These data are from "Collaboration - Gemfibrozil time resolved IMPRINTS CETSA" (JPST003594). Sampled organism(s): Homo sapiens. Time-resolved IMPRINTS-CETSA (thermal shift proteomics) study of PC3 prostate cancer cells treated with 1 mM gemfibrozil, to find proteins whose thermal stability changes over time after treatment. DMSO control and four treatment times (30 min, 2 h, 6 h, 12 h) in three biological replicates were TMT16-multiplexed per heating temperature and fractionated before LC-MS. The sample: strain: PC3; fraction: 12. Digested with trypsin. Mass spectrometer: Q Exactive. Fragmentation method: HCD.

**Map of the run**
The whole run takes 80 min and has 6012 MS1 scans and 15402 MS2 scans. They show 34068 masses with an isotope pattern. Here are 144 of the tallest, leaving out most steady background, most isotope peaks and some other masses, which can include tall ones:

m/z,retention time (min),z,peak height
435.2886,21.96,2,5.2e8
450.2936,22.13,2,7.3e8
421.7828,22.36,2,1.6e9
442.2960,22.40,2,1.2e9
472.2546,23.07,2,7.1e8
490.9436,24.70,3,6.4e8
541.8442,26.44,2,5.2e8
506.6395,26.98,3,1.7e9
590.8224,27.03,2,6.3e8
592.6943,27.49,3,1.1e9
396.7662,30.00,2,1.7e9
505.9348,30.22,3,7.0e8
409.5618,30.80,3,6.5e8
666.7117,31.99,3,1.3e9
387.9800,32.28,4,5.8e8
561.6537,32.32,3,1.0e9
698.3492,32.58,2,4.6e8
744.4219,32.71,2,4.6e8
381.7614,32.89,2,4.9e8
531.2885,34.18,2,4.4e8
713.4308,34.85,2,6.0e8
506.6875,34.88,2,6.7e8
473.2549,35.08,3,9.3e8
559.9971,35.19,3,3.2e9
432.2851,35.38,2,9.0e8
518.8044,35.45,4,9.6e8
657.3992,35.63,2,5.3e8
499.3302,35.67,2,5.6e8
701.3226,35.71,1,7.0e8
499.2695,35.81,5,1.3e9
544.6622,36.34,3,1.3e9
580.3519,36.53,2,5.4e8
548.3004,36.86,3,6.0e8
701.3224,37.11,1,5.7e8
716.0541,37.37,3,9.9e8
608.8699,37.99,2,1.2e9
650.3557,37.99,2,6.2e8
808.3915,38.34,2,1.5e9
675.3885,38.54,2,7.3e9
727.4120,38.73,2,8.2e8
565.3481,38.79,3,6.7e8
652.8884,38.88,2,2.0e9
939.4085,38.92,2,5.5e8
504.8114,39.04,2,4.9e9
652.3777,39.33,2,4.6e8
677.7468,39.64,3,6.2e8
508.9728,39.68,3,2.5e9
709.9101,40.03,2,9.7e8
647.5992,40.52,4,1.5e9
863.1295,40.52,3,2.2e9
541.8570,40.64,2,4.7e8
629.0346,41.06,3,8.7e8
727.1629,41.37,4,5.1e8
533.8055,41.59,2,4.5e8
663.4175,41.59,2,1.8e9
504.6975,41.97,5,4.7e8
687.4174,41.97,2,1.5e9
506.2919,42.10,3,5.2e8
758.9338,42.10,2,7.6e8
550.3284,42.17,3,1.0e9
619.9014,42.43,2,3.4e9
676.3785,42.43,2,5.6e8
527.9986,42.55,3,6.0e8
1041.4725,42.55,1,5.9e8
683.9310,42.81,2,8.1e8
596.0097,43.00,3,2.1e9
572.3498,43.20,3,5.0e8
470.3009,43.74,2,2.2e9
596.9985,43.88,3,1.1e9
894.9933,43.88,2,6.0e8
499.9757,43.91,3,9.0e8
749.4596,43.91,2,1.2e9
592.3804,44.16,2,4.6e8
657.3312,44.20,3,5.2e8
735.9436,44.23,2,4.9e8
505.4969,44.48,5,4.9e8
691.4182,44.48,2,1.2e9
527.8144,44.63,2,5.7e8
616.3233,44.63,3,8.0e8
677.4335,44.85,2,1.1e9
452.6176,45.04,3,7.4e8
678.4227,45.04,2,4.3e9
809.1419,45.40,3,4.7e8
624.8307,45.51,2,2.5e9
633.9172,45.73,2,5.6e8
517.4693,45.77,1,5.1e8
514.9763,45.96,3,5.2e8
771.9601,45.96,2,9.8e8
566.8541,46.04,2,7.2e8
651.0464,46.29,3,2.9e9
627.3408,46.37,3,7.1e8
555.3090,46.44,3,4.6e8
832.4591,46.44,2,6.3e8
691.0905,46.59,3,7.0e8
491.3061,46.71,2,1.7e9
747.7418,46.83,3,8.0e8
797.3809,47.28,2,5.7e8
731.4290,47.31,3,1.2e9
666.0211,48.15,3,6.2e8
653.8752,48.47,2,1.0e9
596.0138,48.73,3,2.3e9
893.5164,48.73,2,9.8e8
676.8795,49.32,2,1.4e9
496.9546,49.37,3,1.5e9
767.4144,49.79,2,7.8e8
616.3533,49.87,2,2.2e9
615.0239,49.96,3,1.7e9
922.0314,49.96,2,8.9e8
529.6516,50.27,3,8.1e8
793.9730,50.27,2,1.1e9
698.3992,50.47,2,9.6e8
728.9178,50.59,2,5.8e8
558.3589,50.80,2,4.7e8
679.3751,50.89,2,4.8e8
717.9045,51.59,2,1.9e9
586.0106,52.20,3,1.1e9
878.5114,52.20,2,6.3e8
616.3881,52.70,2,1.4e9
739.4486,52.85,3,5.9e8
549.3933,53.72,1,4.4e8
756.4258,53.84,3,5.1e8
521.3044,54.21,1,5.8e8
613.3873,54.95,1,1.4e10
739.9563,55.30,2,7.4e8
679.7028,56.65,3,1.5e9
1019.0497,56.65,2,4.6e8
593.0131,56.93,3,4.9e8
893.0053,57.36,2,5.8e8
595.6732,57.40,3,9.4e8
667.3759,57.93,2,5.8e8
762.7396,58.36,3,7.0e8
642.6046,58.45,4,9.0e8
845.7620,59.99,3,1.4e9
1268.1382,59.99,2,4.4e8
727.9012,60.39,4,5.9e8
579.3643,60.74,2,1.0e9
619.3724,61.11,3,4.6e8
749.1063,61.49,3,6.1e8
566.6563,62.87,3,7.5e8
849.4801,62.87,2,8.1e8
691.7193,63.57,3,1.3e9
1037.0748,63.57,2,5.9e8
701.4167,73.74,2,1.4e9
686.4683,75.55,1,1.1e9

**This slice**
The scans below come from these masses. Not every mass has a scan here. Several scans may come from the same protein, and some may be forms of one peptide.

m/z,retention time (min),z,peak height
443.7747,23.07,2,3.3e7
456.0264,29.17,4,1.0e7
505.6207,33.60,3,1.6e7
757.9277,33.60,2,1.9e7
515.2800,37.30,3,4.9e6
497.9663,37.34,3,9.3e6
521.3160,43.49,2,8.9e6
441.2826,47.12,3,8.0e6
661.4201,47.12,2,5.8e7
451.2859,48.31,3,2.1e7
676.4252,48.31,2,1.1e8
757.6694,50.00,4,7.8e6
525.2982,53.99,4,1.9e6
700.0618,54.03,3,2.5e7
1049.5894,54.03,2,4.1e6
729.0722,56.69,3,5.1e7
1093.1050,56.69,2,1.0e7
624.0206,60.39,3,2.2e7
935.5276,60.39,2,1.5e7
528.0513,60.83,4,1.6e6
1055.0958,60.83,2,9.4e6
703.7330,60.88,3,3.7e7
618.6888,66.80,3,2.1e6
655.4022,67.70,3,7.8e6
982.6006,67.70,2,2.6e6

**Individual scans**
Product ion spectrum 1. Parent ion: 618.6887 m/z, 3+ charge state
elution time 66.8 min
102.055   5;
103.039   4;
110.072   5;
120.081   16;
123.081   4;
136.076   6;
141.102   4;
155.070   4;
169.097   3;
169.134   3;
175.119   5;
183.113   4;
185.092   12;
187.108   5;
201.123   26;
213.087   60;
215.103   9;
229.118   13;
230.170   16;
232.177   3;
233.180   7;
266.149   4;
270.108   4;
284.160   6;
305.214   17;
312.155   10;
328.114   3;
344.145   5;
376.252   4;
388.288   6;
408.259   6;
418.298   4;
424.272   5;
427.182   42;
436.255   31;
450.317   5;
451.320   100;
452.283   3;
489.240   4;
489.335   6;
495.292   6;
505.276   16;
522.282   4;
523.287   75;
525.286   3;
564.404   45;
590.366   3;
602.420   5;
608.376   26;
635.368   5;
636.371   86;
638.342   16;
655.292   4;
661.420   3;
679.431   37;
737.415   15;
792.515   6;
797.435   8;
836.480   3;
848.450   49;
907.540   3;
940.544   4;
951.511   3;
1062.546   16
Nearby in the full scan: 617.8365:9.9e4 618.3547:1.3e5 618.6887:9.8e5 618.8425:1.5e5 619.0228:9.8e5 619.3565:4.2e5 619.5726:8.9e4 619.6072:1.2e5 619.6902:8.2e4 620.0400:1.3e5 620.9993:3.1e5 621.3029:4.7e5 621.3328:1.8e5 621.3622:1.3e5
Fragment matches: y(1) +K(+304.21) at 451.320 | y(2) +L at 564.404 | y(3) +D at 679.431 | y(4) +L at 792.515 | y(5) +D at 907.540 | b(1) +(+304.21)-M at 436.255 | b(2) +S at 523.287 | b(3) +L at 636.371 | b(5) +PD at 848.450 | b(7) +VD at 1062.546 | y(3)-H2O at 661.420 | b(2)-H2O at 505.276 | a(1) at 408.259 | a(2) at 495.292 | a(3) at 608.376 | int(SL-H2O) at 183.113 | int(PD-CO) at 185.092 | int(DV-CO) at 187.108 | int(SL) at 201.123 | int(PD) at 213.087 | int(DV) at 215.103 | int(DL) at 229.118 | int(PDV) at 312.155 | int(DLD) at 344.145 | int(PDVD) at 427.182 | int(PDVDLD) at 655.292 | intact tag at 305.214
Potential peptides:
#1 (+304.21)-MSLPDVDLDLK(+304.21) [confident, 99%]

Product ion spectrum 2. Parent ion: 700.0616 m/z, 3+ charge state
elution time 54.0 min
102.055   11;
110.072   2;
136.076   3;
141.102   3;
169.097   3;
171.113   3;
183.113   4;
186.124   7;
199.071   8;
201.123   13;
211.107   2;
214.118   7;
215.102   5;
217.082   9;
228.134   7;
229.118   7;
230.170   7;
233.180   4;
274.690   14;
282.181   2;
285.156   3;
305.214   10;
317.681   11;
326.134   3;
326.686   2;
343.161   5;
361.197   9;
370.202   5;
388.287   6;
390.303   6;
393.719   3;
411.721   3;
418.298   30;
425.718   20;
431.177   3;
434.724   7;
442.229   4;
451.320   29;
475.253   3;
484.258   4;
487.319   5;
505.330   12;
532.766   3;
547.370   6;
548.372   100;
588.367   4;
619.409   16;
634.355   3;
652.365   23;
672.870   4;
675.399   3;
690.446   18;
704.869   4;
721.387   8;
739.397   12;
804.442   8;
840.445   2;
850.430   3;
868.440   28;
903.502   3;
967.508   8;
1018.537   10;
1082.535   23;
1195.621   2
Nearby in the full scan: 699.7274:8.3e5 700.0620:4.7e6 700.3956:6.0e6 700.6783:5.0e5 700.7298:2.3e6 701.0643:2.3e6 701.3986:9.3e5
Fragment matches: y(1) +K(+304.21) at 451.320 | y(2) +P at 548.372 | y(2) 2+ at 274.690 | y(3) +A at 619.409 | y(4) +A at 690.446 | b(1) +(+304.21)-I at 418.298 | b(2) +S at 505.330 | b(3) +M(+15.99) at 652.365 | b(4) +S at 739.397 | b(5) +E at 868.440 | b(6) +V at 967.508 | b(7) +D at 1082.535 | b(8) +L at 1195.621 | b(2)-H2O at 487.319 | b(3)-CH4SO at 588.367 | b(3)-H2O at 634.355 | b(4)-CH4SO at 675.399 | b(4)-H2O at 721.387 | b(5)-CH4SO at 804.442 | b(5)-H2O at 850.430 | b(7)-CH4SO at 1018.537 | a(1) at 390.303 | a(5) at 840.445 | int(AP-CO) at 141.102 | int(AP) at 169.097 | int(VA) at 171.113 | int(NV-CO) at 186.124 | int(SE-H2O) at 199.071 | int(EV-CO) at 201.123 | int(EV-H2O) at 211.107 | int(NV) at 214.118 | int(VD) at 215.102 | int(SE) at 217.082 | int(LN) at 228.134 | int(EV) at 229.118 | int(NVA) at 285.156 | int(DLN) at 343.161 | int(SEVD) at 431.177 | int(VDLN) at 442.229 | E immonium at 102.055 | intact tag at 305.214
Potential peptides:
#1 (+304.21)-ISM(+15.99)SEVDLNVAAPK(+304.21) [confident, 99%]

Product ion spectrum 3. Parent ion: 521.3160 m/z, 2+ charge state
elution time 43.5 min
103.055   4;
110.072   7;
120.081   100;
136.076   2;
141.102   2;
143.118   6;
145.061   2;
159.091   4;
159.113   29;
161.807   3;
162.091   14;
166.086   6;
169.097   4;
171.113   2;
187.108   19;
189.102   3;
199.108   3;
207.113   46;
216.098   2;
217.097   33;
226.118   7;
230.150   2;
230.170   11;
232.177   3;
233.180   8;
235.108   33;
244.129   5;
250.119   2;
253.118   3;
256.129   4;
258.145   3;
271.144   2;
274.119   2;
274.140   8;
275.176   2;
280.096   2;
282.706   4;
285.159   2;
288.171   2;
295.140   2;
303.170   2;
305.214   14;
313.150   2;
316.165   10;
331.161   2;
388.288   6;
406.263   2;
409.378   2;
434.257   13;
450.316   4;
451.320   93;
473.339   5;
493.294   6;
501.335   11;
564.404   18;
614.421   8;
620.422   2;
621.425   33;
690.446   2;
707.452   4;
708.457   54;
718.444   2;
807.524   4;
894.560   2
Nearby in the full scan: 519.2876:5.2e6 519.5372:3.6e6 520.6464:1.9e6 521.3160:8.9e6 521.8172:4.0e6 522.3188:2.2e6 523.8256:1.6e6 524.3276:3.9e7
Fragment matches: y(1) +K(+304.21) at 451.320 | y(2) +L at 564.404 | y(3) +G at 621.425 | y(4) +S at 708.457 | y(5) +V at 807.524 | y(6) +S at 894.560 | b(2) +FS at 235.108 | y(4)-H2O at 690.446 | b(2)-H2O at 217.097 | b(3)-H2O at 316.165 | a(2) at 207.113 | int(GL-CO) at 143.118 | int(SG) at 145.061 | int(SV-CO) at 159.113 | int(SV-H2O) at 169.097 | int(GL) at 171.113 | int(SV) at 187.108 | int(VSG-H2O) at 226.118 | int(VSG) at 244.129 | int(SVS-H2O) at 256.129 | int(SGL) at 258.145 | int(SVS) at 274.140 | int(SVSG) at 331.161 | F immonium at 120.081 | intact tag at 305.214
Potential peptides:
#1 FSVSGLK(+304.21) [confident, 99%]

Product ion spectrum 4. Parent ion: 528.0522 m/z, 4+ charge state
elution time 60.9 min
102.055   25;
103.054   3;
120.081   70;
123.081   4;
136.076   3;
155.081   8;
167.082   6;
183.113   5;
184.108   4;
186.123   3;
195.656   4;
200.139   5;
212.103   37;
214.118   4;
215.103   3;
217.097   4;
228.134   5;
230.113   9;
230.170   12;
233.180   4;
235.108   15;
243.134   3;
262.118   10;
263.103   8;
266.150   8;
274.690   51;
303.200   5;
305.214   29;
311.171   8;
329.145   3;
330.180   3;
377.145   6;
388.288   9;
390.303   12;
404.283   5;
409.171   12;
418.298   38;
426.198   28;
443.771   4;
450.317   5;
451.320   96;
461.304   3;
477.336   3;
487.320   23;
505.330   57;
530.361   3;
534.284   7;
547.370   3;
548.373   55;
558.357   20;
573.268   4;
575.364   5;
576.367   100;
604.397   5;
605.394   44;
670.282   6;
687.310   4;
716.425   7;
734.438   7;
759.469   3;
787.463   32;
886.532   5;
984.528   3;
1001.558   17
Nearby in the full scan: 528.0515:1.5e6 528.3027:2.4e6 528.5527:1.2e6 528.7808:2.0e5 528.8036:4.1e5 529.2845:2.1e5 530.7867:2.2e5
Fragment matches: y(1) +K(+304.21) at 451.320 | y(2) +P at 548.373 | y(2) 2+ at 274.690 | y(3) +G at 605.394 | y(3) 2+ at 303.200 | y(4) +E at 734.438 | b(1) +(+304.21)-I at 418.298 | b(2) +S at 505.330 | b(3) +A at 576.367 | b(5) +PN at 787.463 | b(6) +V at 886.532 | b(7) +D at 1001.558 | y(2)-H2O at 530.361 | y(4)-H2O at 716.425 | b(2)-H2O at 487.320 | b(3)-H2O at 558.357 | b(7)-NH3 at 984.528 | a(1) at 390.303 | a(2) at 477.336 | a(5) at 759.469 | int(GP) at 155.081 | int(PN-CO) at 184.108 | int(NV-CO) at 186.123 | int(NL-CO) at 200.139 | int(PN) at 212.103 | int(NV) at 214.118 | int(VD) at 215.103 | int(NL) at 228.134 | int(DF-CO) at 235.108 | int(LE) at 243.134 | int(FN) at 262.118 | int(DF) at 263.103 | int(PNV) at 311.171 | int(NVD) at 329.145 | int(DFN) at 377.145 | int(PNVD) at 426.198 | int(PNVDF) at 573.268 | int(PNVDFN) at 687.310 | E immonium at 102.055 | F immonium at 120.081 | intact tag at 305.214
Potential peptides:
#1 (+304.21)-ISAPNVDFNLEGPK(+304.21) [confident, 99%]

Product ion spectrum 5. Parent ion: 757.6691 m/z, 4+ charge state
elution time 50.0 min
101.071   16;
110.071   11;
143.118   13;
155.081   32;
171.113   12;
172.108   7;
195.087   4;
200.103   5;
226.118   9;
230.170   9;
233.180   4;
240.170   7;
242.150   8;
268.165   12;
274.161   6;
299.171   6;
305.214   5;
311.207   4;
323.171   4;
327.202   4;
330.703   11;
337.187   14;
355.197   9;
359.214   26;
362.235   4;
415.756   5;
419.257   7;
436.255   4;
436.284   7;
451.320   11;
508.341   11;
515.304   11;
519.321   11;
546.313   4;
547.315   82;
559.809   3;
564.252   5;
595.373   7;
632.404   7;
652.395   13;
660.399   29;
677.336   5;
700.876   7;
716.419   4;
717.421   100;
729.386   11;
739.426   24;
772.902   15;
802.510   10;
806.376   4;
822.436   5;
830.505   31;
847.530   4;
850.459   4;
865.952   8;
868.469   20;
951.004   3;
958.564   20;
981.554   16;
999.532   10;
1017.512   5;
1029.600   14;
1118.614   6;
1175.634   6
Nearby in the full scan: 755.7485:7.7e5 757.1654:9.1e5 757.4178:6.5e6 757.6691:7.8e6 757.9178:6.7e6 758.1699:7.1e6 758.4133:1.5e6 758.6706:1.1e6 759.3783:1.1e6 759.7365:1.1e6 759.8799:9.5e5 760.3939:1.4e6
Fragment matches: y(1) +K(+304.21) at 451.320 | y(2) +G at 508.341 | y(3) +S at 595.373 | y(4) +G at 652.395 | y(5) +S at 739.426 | y(6) +E at 868.469 | y(7) +L at 981.554 | y(8) +H at 1118.614 | y(8) 2+ at 559.809 | y(9) +G at 1175.634 | y(11) 2+ +PQ at 700.876 | y(12) 2+ +G at 729.386 | y(13) 2+ +S at 772.902 | y(14) 2+ +V at 822.436 | y(15) 2+ +S at 865.952 | y(17) 2+ +GL at 951.004 | y(18) 2+ +P at 999.532 | b(1) +(+304.21)-G at 362.235 | b(2) +G at 419.257 | b(3) +Q at 547.315 | b(4) +I at 660.399 | b(5) +G at 717.421 | b(6) +L at 830.505 | b(7) +Q at 958.564 | b(8) +A at 1029.600 | y(6)-H2O at 850.459 | a(3) at 519.321 | a(4) at 632.404 | a(6) at 802.510 | int(IG-CO) at 143.118 | int(PG) at 155.081 | int(IG) at 171.113 | int(QA-CO) at 172.108 | int(GH) at 195.087 | int(QA) at 200.103 | int(PQ) at 226.118 | int(QI) at 242.150 | int(PGL) at 268.165 | int(GQI) at 299.171 | int(PGLS) at 355.197 | Q immonium at 101.071 | H immonium at 110.071 | intact tag at 305.214
Potential peptides:
#1 (+304.21)-GGQIGLQAPGLSVSGPQGHLESGSGK(+304.21) via the M+1 peak [confident, 99%]

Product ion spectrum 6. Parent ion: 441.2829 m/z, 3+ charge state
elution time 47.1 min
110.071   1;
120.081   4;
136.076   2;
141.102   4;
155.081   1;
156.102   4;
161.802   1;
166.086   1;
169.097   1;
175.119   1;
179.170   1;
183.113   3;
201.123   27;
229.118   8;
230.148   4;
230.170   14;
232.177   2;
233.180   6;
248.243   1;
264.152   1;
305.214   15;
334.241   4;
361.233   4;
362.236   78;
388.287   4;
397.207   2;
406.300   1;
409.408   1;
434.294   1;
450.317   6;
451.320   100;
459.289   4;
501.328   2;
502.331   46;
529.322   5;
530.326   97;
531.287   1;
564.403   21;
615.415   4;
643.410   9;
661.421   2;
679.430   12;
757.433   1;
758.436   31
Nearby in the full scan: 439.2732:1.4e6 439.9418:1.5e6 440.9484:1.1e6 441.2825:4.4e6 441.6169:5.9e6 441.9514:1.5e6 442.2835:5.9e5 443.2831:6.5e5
Fragment matches: y(1) +K(+304.21) at 451.320 | y(2) +I at 564.403 | y(3) +D at 679.430 | b(1) +(+304.21)-G at 362.236 | b(2) +P at 459.289 | b(3) +A at 530.326 | b(4) +L at 643.410 | b(5) +D at 758.436 | y(1)-NH3 at 434.294 | y(3)-H2O at 661.421 | a(1) at 334.241 | a(3) at 502.331 | a(4) at 615.415 | int(PA-CO) at 141.102 | int(PA) at 169.097 | int(LD-CO) at 201.123 | int(LD) at 229.118 | int(PALD) at 397.207 | intact tag at 305.214
Potential peptides:
#1 (+304.21)-GPALDIK(+304.21) [confident, 99%]

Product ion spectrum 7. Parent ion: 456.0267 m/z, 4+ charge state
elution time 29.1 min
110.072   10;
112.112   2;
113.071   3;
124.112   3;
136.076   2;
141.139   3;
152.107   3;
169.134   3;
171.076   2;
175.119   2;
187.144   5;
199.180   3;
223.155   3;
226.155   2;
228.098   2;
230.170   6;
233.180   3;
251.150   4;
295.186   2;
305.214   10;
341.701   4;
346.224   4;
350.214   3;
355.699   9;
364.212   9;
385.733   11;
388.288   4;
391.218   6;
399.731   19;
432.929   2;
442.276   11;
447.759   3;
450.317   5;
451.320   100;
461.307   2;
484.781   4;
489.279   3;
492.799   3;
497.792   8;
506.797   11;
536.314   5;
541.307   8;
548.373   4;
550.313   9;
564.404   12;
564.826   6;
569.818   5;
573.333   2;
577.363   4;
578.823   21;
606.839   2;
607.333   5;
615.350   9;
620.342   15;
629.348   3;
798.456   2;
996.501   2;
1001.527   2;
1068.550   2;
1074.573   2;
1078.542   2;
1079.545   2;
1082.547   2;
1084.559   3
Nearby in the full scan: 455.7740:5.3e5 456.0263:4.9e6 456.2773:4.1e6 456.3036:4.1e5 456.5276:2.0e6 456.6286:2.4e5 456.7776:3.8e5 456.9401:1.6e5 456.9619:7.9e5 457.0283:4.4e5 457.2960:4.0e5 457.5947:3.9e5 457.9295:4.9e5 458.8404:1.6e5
Fragment matches: y(1) +K(+304.21) at 451.320 | y(2) +I at 564.404 | b(3) 2+ +(+304.21)-REH at 364.212 | b(4) +A at 798.456 | b(4) 2+ at 399.731 | b(6) 2+ +LT at 506.797 | b(7) 2+ +S at 550.313 | b(8) 2+ +G at 578.823 | b(9) 2+ +T at 629.348 | b(2)-NH3 at 573.333 | b(3)-NH3 2+ at 355.699 | b(4)-NH3 2+ at 391.218 | b(5)-NH3 2+ at 447.759 | b(6)-H2O 2+ at 497.792 | b(7)-H2O 2+ at 541.307 | b(8)-H2O 2+ at 569.818 | b(9)-H2O 2+ at 620.342 | H immonium at 110.072 | intact tag at 305.214
Potential peptides:
#1 (+304.21)-REHALTSGTIK(+304.21) [confident, 99%]

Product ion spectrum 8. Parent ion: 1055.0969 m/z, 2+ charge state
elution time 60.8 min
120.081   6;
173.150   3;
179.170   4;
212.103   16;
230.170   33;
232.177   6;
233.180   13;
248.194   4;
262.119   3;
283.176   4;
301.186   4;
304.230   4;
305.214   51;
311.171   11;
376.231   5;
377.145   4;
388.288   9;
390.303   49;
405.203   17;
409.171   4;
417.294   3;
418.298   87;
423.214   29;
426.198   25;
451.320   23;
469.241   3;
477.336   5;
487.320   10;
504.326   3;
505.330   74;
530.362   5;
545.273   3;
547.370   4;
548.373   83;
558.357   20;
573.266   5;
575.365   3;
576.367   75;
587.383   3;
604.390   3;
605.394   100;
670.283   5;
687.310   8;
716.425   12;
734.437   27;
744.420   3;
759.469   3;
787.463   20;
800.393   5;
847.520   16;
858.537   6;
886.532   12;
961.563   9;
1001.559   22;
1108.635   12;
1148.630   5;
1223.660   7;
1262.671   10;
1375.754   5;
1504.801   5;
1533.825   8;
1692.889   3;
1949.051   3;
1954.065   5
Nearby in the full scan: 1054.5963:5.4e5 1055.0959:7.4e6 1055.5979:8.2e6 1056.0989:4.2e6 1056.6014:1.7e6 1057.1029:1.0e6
The same neutral mass as scan 4, in a different charge state and at about the same time. The peaks in common include scan 4's b(3), b(5), b(6), b(7), y(1), y(2), y(3) and y(4).
Fragment matches: y(1) +K(+304.21) at 451.320 | y(2) +P at 548.373 | y(3) +G at 605.394 | y(4) +E at 734.437 | y(5) +L at 847.520 | y(6) +N at 961.563 | y(7) +F at 1108.635 | y(8) +D at 1223.660 | y(11) +PNV at 1533.825 | b(1) +(+304.21)-I at 418.298 | b(2) +S at 505.330 | b(3) +A at 576.367 | b(5) +PN at 787.463 | b(6) +V at 886.532 | b(7) +D at 1001.559 | b(8) +F at 1148.630 | b(9) +N at 1262.671 | b(10) +L at 1375.754 | b(11) +E at 1504.801 | y(2)-H2O at 530.362 | y(3)-H2O at 587.383 | y(4)-H2O at 716.425 | b(2)-H2O at 487.320 | b(3)-H2O at 558.357 | a(1) at 390.303 | a(2) at 477.336 | a(5) at 759.469 | a(6) at 858.537 | int(PN) at 212.103 | int(FN) at 262.119 | int(PNV) at 311.171 | int(DFN) at 377.145 | int(PNVD) at 426.198 | int(PNVDF) at 573.266 | int(PNVDFN) at 687.310 | F immonium at 120.081 | intact tag at 305.214
Potential peptides:
#1 (+304.21)-ISAPNVDFNLEGPK(+304.21) [confident, 99%]

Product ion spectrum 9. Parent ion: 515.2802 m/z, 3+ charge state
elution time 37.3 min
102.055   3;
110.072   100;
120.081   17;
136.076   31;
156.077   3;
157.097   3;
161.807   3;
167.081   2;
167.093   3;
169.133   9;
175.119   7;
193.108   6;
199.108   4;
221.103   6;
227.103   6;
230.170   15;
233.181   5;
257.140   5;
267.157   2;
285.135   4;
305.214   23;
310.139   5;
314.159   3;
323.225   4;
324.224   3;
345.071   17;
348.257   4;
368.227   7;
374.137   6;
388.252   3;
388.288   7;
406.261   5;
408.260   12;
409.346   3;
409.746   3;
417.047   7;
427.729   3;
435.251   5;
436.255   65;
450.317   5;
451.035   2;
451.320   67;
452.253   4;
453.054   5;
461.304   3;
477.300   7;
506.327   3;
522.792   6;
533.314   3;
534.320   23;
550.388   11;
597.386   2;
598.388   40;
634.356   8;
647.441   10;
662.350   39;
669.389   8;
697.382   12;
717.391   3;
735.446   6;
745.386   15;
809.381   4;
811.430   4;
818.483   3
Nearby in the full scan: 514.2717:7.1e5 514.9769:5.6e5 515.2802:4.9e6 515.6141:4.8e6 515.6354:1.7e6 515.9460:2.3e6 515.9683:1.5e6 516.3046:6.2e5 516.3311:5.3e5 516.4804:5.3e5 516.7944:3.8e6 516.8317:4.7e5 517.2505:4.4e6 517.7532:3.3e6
Fragment matches: y(1) +K(+304.21) at 451.320 | y(2) +F at 598.388 | y(3) +H at 735.446 | y(3) 2+ at 368.227 | b(1) +(+304.21)-M at 436.255 | b(3) +PE at 662.350 | b(4) +M(+15.99) at 809.381 | y(4)-CH4SO at 818.483 | b(4)-CH4SO at 745.386 | a(1) at 408.260 | a(3) at 634.356 | int(PE-CO) at 199.108 | int(PE) at 227.103 | int(HF-CO) at 257.140 | int(HF) at 285.135 | int(PEM(+15.99)) at 374.137 | E immonium at 102.055 | H immonium at 110.072 | F immonium at 120.081 | intact tag at 305.214
Potential peptides:
#1 (+304.21)-MPEM(+15.99)HFK(+304.21) [confident, 99%]

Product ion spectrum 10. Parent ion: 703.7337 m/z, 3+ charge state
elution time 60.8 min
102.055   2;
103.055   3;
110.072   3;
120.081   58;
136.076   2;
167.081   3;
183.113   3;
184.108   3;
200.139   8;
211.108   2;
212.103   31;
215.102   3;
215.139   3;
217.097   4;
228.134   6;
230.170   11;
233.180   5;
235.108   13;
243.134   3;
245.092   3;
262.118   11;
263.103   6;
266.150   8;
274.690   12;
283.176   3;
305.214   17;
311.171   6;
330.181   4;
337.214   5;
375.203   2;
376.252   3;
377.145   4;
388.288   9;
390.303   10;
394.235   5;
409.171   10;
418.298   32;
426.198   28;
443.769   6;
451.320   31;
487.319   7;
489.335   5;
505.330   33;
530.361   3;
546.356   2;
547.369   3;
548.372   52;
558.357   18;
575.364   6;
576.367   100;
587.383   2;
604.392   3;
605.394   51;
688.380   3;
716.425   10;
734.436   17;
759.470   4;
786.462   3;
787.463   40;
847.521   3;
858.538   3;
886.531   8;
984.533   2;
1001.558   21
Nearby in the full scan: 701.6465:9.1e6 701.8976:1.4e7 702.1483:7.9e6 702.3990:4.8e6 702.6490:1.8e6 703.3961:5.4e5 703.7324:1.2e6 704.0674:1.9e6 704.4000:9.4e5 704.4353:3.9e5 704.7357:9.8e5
The same neutral mass as scan 8, in a different charge state and at about the same time. Shared peaks include that scan's b(5), b(6), b(7), y(1), y(2), y(3), y(4) and y(5).
Fragment matches: y(1) +K(+304.21) at 451.320 | y(2) +P at 548.372 | y(2) 2+ at 274.690 | y(3) +G at 605.394 | y(4) +E at 734.436 | y(5) +L at 847.521 | b(1) +(+304.21)-I at 418.298 | b(2) +S at 505.330 | b(3) +A at 576.367 | b(5) +PN at 787.463 | b(6) +V at 886.531 | b(7) +D at 1001.558 | y(2)-H2O at 530.361 | y(3)-H2O at 587.383 | y(4)-H2O at 716.425 | b(2)-H2O at 487.319 | b(3)-H2O at 558.357 | b(7)-NH3 at 984.533 | a(1) at 390.303 | a(5) at 759.470 | a(6) at 858.538 | int(PN-CO) at 184.108 | int(NL-CO) at 200.139 | int(PN) at 212.103 | int(VD) at 215.102 | int(LE-CO) at 215.139 | int(NL) at 228.134 | int(DF-CO) at 235.108 | int(LE) at 243.134 | int(FN) at 262.118 | int(DF) at 263.103 | int(PNV) at 311.171 | int(FNL) at 375.203 | int(DFN) at 377.145 | int(PNVD) at 426.198 | E immonium at 102.055 | F immonium at 120.081 | intact tag at 305.214
Potential peptides:
#1 (+304.21)-ISAPNVDFNLEGPK(+304.21) [confident, 99%]

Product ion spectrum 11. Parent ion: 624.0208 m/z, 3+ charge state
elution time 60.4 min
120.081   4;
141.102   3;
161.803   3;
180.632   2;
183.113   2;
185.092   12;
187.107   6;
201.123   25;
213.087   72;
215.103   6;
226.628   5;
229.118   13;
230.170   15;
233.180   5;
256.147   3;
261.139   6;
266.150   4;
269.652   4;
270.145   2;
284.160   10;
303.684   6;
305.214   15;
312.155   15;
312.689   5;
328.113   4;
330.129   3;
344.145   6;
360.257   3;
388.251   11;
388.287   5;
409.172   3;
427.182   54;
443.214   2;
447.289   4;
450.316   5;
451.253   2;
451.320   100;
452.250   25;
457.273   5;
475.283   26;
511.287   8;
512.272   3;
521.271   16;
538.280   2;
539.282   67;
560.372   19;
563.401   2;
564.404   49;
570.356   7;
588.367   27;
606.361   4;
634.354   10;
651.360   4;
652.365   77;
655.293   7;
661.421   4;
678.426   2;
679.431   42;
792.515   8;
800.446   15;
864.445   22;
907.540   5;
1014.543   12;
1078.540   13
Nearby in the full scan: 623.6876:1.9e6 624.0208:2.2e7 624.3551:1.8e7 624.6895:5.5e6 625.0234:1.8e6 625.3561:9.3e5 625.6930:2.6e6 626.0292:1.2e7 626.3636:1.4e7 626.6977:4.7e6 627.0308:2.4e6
Relative to scan 1, this peptide measures about 16.00 Da heavier. Shared peaks include scan 1's y(1), y(2), y(3), y(4) and y(5). Shifted by that mass: that scan's b(1) to 452.250, b(2) to 539.282, b(3) to 652.365, b(5) to 864.445, b(7) to 1078.540.
Fragment matches: y(1) +K(+304.21) at 451.320 | y(2) +L at 564.404 | y(3) +D at 679.431 | y(4) +L at 792.515 | y(5) +D at 907.540 | b(1) +(+304.21)-M(+15.99) at 452.250 | b(2) +S at 539.282 | b(3) +L at 652.365 | b(5) +PD at 864.445 | b(7) +VD at 1078.540 | y(3)-H2O at 661.421 | y(4)-NH3 2+ at 388.251 | b(2)-CH4SO at 475.283 | b(2)-H2O at 521.271 | b(3)-CH4SO at 588.367 | b(3)-H2O at 634.354 | b(5)-CH4SO at 800.446 | b(7)-CH4SO at 1014.543 | a(2) at 511.287 | int(SL-H2O) at 183.113 | int(PD-CO) at 185.092 | int(DV-CO) at 187.107 | int(SL) at 201.123 | int(PD) at 213.087 | int(DV) at 215.103 | int(DL) at 229.118 | int(PDV) at 312.155 | int(DVD) at 330.129 | int(DLD) at 344.145 | int(PDVD) at 427.182 | int(DVDL) at 443.214 | int(PDVDLD) at 655.293 | intact tag at 305.214
Potential peptides:
#1 (+304.21)-M(+15.99)SLPDVDLDLK(+304.21) [confident, 99%]

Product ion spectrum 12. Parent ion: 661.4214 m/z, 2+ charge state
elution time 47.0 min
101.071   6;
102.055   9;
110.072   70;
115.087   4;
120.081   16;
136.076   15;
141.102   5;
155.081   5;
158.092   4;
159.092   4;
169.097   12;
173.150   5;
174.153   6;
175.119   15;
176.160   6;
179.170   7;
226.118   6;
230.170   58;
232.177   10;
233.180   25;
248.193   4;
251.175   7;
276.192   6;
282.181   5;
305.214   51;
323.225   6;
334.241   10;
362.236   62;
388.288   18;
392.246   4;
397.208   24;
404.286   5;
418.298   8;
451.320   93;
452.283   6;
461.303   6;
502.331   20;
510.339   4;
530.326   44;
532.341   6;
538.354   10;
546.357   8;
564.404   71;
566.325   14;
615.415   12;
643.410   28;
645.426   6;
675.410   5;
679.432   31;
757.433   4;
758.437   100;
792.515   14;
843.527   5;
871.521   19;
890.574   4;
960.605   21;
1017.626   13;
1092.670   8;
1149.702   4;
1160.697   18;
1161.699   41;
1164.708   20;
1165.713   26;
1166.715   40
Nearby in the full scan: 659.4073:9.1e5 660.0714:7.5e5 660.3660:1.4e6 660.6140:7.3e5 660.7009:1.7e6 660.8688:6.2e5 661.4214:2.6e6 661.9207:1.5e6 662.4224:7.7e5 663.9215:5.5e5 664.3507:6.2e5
The same neutral mass as scan 6, in a different charge state and at about the same time. The peaks in common include that scan's b(1), b(3), b(4), b(5), y(1), y(2) and y(3).
Fragment matches: y(1) +K(+304.21) at 451.320 | y(2) +I at 564.404 | y(3) +D at 679.432 | y(4) +L at 792.515 | y(6) +PA at 960.605 | b(1) +(+304.21)-G at 362.236 | b(3) +PA at 530.326 | b(4) +L at 643.410 | b(5) +D at 758.437 | b(6) +I at 871.521 | a(1) at 334.241 | a(3) at 502.331 | a(4) at 615.415 | a(6) at 843.527 | int(PA-CO) at 141.102 | int(PA) at 169.097 | int(PAL) at 282.181 | int(PALD) at 397.208 | intact tag at 305.214
Potential peptides:
#1 (+304.21)-GPALDIK(+304.21) [confident, 99%]

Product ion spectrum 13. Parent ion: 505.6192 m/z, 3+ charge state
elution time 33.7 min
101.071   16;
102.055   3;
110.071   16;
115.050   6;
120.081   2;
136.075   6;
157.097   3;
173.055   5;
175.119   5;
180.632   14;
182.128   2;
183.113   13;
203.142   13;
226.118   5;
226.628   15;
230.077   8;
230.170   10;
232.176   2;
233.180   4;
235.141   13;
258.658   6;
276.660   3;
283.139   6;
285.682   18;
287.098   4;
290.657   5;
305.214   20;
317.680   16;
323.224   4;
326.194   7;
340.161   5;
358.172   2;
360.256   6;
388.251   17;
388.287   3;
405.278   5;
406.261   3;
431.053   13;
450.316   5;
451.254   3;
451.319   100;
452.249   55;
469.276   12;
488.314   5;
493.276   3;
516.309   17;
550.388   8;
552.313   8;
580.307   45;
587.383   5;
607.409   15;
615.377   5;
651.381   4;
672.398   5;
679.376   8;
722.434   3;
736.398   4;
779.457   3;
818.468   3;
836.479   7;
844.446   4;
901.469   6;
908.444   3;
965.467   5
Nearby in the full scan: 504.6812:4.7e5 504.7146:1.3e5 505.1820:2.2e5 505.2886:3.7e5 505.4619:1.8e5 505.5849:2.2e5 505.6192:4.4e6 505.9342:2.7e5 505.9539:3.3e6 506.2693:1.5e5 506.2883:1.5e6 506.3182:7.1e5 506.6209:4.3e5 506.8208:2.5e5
Fragment matches: y(1) +K(+304.21) at 451.319 | y(2) +V at 550.388 | y(3) +G at 607.409 | y(4) +D at 722.434 | y(5) +G at 779.457 | y(6) +G at 836.479 | b(1) +(+304.21)-M(+15.99) at 452.249 | b(2) +Q at 580.307 | b(3) +V at 679.376 | b(4) +G at 736.398 | b(6) +GD at 908.444 | b(7) +G at 965.467 | y(6)-H2O at 818.468 | b(2)-CH4SO at 516.309 | b(3)-CH4SO at 615.377 | b(4)-CH4SO at 672.398 | b(6)-CH4SO at 844.446 | b(7)-CH4SO at 901.469 | a(2) at 552.313 | a(3) at 651.381 | int(GG) at 115.050 | int(VG) at 157.097 | int(GD) at 173.055 | int(GGD) at 230.077 | int(GGDG) at 287.098 | Q immonium at 101.071 | intact tag at 305.214
Potential peptides:
#1 (+304.21)-M(+15.99)QVGGDGVK(+304.21) [confident, 99%]

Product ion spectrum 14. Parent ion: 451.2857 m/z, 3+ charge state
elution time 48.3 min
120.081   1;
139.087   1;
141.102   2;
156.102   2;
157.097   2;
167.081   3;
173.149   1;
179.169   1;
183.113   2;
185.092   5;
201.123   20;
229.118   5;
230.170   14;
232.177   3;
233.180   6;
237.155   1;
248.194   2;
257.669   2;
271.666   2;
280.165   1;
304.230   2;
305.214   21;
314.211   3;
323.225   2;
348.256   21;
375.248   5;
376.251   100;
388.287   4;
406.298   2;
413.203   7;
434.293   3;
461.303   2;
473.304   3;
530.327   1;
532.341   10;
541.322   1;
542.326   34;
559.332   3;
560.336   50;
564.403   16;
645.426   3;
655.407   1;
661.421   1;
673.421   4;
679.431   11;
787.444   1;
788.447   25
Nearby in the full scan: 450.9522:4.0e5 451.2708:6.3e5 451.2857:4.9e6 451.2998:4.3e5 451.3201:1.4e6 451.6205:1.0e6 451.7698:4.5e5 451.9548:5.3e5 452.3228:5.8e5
Fragment matches: y(2) +IK(+304.21) at 564.403 | y(3) +D at 679.431 | b(1) +(+304.21)-A at 376.251 | b(2) +P at 473.304 | b(3) +S at 560.336 | b(4) +L at 673.421 | b(5) +D at 788.447 | y(1)-NH3 at 434.293 | y(3)-H2O at 661.421 | b(3)-H2O at 542.326 | b(4)-H2O at 655.407 | a(1) at 348.256 | a(3) at 532.341 | a(4) at 645.426 | int(PS-CO) at 157.097 | int(PS-H2O) at 167.081 | int(SL-H2O) at 183.113 | int(PS) at 185.092 | int(SL) at 201.123 | int(LD) at 229.118 | int(PSLD) at 413.203 | intact tag at 305.214
Potential peptides:
#1 (+304.21)-APSLDIK(+304.21) [confident, 99%]

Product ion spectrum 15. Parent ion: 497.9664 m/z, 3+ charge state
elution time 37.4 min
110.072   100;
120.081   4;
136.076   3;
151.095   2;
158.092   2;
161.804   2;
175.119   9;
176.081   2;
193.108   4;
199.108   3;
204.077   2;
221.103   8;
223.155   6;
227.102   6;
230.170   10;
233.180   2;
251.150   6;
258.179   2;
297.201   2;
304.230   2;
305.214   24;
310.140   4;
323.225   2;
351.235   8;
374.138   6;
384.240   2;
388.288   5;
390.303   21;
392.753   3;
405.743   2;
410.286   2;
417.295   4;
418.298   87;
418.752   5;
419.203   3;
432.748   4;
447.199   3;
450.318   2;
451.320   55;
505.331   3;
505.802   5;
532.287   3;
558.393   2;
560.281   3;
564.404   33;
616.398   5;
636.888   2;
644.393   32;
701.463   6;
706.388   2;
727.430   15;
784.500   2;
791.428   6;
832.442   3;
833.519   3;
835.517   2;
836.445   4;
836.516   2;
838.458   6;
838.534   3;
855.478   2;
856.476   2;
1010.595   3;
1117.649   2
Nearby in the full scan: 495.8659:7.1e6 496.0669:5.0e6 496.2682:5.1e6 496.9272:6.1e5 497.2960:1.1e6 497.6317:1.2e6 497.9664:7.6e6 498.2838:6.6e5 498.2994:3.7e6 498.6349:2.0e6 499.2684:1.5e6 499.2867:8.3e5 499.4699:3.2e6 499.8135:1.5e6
Fragment matches: y(1) +K(+304.21) at 451.320 | y(2) +L at 564.404 | y(3) +H at 701.463 | y(3) 2+ at 351.235 | b(1) +(+304.21)-I at 418.298 | b(3) +PE at 644.393 | b(4) +M(+15.99) at 791.428 | y(4)-CH4SO at 784.500 | y(6)-CH4SO at 1010.595 | b(4)-CH4SO at 727.430 | a(1) at 390.303 | a(3) at 616.398 | int(PE-CO) at 199.108 | int(HL-CO) at 223.155 | int(PE) at 227.102 | int(HL) at 251.150 | int(PEM(+15.99)) at 374.138 | H immonium at 110.072 | intact tag at 305.214
Potential peptides:
#1 (+304.21)-IPEM(+15.99)HLK(+304.21) [confident, 99%]

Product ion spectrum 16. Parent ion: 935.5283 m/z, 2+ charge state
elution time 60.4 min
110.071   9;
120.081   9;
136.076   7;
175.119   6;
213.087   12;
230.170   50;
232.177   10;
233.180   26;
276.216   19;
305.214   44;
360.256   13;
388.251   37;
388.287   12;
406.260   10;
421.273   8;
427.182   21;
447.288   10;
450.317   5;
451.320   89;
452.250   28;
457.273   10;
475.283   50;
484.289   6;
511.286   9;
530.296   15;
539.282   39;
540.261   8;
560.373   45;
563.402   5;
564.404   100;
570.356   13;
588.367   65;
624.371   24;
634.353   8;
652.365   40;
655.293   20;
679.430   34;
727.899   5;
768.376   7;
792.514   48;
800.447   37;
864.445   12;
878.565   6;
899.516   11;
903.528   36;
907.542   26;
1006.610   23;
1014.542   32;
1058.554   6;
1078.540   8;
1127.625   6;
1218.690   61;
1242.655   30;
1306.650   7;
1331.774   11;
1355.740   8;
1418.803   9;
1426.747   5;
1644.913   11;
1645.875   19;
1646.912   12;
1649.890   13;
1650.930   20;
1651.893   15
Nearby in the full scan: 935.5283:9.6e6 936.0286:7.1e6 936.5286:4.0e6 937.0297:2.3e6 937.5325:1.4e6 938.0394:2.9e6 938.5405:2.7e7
Same neutral mass as scan 11, at another charge and at about the same time. Recurring here: scan 11's b(3), b(5), b(7), y(1), y(2), y(3), y(4) and y(5).
Fragment matches: y(1) +K(+304.21) at 451.320 | y(2) +L at 564.404 | y(3) +D at 679.430 | y(4) +L at 792.514 | y(5) +D at 907.542 | y(6) +V at 1006.610 | y(8) +PD at 1218.690 | y(9) +L at 1331.774 | y(10) +S at 1418.803 | b(1) +(+304.21)-M(+15.99) at 452.250 | b(2) +S at 539.282 | b(3) +L at 652.365 | b(5) +PD at 864.445 | b(7) +VD at 1078.540 | b(9) +LD at 1306.650 | b(2)-CH4SO at 475.283 | b(3)-CH4SO at 588.367 | b(3)-H2O at 634.353 | b(5)-CH4SO at 800.447 | b(6)-CH4SO at 899.516 | b(7)-CH4SO at 1014.542 | b(8)-CH4SO at 1127.625 | b(9)-CH4SO at 1242.655 | b(10)-CH4SO at 1355.740 | a(2) at 511.286 | a(3) at 624.371 | parent-CH4SO 2+ at 903.528 | int(PD) at 213.087 | int(PDVD) at 427.182 | int(PDVDLD) at 655.293 | intact tag at 305.214
Potential peptides:
#1 (+304.21)-M(+15.99)SLPDVDLDLK(+304.21) [confident, 99%]

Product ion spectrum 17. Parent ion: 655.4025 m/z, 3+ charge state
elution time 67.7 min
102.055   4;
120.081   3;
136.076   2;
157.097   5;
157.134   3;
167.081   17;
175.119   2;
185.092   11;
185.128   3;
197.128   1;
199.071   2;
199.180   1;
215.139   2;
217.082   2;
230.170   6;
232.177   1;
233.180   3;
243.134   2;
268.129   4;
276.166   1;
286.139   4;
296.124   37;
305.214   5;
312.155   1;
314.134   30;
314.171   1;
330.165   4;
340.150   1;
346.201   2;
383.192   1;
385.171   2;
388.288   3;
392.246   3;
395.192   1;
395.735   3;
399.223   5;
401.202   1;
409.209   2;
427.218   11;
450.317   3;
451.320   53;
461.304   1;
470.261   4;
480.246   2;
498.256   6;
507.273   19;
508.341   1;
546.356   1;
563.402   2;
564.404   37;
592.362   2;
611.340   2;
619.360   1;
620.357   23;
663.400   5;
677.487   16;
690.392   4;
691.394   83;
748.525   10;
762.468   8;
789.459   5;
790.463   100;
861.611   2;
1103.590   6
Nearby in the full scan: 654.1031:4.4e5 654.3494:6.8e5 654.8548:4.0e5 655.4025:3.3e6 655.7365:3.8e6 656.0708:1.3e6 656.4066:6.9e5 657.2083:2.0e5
Fragment matches: y(1) +K(+304.21) at 451.320 | y(2) +L at 564.404 | y(3) +L at 677.487 | y(4) +A at 748.525 | y(5) +L at 861.611 | b(1) +(+304.21)-S at 392.246 | b(2) +D at 507.273 | b(3) +L at 620.357 | b(4) +A at 691.394 | b(5) +V at 790.463 | b(8) +PSE at 1103.590 | a(3) at 592.362 | a(4) at 663.400 | a(5) at 762.468 | int(PS-CO) at 157.097 | int(LA-CO) at 157.134 | int(PS-H2O) at 167.081 | int(PS) at 185.092 | int(LA) at 185.128 | int(VP) at 197.128 | int(SE-H2O) at 199.071 | int(EL-CO) at 215.139 | int(SE) at 217.082 | int(EL) at 243.134 | int(PSE-H2O) at 296.124 | int(SEL-H2O) at 312.155 | int(PSE) at 314.134 | int(ELA) at 314.171 | int(SEL) at 330.165 | int(DLAV) at 399.223 | int(SELA) at 401.202 | int(PSEL) at 427.218 | int(PSELA) at 498.256 | int(PSELAL) at 611.340 | E immonium at 102.055 | intact tag at 305.214
Potential peptides:
#1 (+304.21)-SDLAVPSELALLK(+304.21) [confident, 99%]

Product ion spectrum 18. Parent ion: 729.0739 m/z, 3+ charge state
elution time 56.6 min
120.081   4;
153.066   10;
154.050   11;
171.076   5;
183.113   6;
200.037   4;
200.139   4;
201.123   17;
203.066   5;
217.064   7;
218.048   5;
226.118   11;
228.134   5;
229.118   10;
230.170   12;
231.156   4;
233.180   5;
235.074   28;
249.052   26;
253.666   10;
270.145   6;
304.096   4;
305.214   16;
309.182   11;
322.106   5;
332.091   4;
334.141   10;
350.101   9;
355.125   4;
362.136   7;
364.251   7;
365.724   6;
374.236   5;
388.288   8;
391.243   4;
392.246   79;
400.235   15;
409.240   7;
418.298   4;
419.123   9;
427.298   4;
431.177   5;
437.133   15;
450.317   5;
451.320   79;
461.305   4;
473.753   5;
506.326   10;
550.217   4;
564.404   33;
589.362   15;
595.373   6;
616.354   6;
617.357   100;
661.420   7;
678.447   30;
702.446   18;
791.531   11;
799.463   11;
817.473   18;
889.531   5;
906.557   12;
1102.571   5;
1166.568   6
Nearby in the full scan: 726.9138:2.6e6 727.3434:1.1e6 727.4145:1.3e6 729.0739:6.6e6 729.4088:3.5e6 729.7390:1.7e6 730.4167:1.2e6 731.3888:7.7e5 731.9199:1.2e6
Fragment matches: y(1) +K(+304.21) at 451.320 | y(2) +L at 564.404 | y(3) +N at 678.447 | y(4) +L at 791.531 | y(5) +D at 906.557 | b(1) +(+304.21)-S at 392.246 | b(3) +PQ at 617.357 | b(5) +IS at 817.473 | b(8) +M(+15.99)SD at 1166.568 | y(3)-NH3 at 661.420 | y(5)-NH3 at 889.531 | b(5)-H2O at 799.463 | b(8)-CH4SO at 1102.571 | a(1) at 364.251 | a(2) at 461.305 | a(3) at 589.362 | int(IS-H2O) at 183.113 | int(LN-CO) at 200.139 | int(IS) at 201.123 | int(SD) at 203.066 | int(SM(+15.99)-H2O) at 217.064 | int(PQ) at 226.118 | int(LN) at 228.134 | int(DI) at 229.118 | int(SM(+15.99)) at 235.074 | int(SM(+15.99)S-H2O) at 304.096 | int(SM(+15.99)S) at 322.106 | int(M(+15.99)SD-H2O) at 332.091 | int(M(+15.99)SD) at 350.101 | int(SDID) at 431.177 | int(SM(+15.99)SD) at 437.133 | intact tag at 305.214
Potential peptides:
#1 (+304.21)-SPQISM(+15.99)SDIDLNLK(+304.21) [confident, 99%]

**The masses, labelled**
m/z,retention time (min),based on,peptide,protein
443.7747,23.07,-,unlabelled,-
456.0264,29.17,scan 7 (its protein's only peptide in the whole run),(+304.21)-REHALTSGTIK(+304.21),ELOC (rests on one peptide)
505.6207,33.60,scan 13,(+304.21)-M(+15.99)QVGGDGVK(+304.21),AHNAK
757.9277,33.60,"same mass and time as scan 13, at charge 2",(+304.21)-M(+15.99)QVGGDGVK(+304.21),AHNAK
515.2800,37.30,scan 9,(+304.21)-MPEM(+15.99)HFK(+304.21),AHNAK
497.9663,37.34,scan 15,(+304.21)-IPEM(+15.99)HLK(+304.21),AHNAK
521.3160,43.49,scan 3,FSVSGLK(+304.21),AHNAK (or a close relative)
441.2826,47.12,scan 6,(+304.21)-GPALDIK(+304.21),AHNAK
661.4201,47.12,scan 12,(+304.21)-GPALDIK(+304.21),AHNAK
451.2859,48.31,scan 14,(+304.21)-APSLDIK(+304.21),AHNAK
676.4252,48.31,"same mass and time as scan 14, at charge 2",(+304.21)-APSLDIK(+304.21),AHNAK
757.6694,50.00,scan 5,(+304.21)-GGQIGLQAPGLSVSGPQGHLESGSGK(+304.21) via the M+1 peak,AHNAK
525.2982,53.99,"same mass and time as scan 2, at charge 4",(+304.21)-ISM(+15.99)SEVDLNVAAPK(+304.21),AHNAK
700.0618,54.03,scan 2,(+304.21)-ISM(+15.99)SEVDLNVAAPK(+304.21),AHNAK
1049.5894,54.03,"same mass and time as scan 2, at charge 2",(+304.21)-ISM(+15.99)SEVDLNVAAPK(+304.21),AHNAK
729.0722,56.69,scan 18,(+304.21)-SPQISM(+15.99)SDIDLNLK(+304.21),AHNAK
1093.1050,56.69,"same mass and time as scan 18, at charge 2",(+304.21)-SPQISM(+15.99)SDIDLNLK(+304.21),AHNAK
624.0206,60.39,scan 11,(+304.21)-M(+15.99)SLPDVDLDLK(+304.21),AHNAK
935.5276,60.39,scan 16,(+304.21)-M(+15.99)SLPDVDLDLK(+304.21),AHNAK
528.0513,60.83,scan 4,(+304.21)-ISAPNVDFNLEGPK(+304.21),AHNAK
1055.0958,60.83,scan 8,(+304.21)-ISAPNVDFNLEGPK(+304.21),AHNAK
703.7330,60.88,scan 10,(+304.21)-ISAPNVDFNLEGPK(+304.21),AHNAK
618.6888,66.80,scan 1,(+304.21)-MSLPDVDLDLK(+304.21),AHNAK
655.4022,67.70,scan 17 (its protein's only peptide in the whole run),(+304.21)-SDLAVPSELALLK(+304.21),LGALS3BP (rests on one peptide)
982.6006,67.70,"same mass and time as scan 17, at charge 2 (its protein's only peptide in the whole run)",(+304.21)-SDLAVPSELALLK(+304.21),LGALS3BP (rests on one peptide)

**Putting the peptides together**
- Scans 1, 2, 3, 4, 5, 6, 8, 9, 10, 11, 12, 13, 14, 15, 16 and 18: 11 peptides of Neuroblast differentiation-associated protein AHNAK (AHNAK, Q09666). These scans cover residues 569-582, 1067-1077, 1185-1191, 3250-3256, 3324-3330, 3482-3488, 3735-3741, 4516-4529, 5338-5346, 5447-5460 and 5630-5655 of its 5890 residues. 1 of the peptides could also come from a close relative.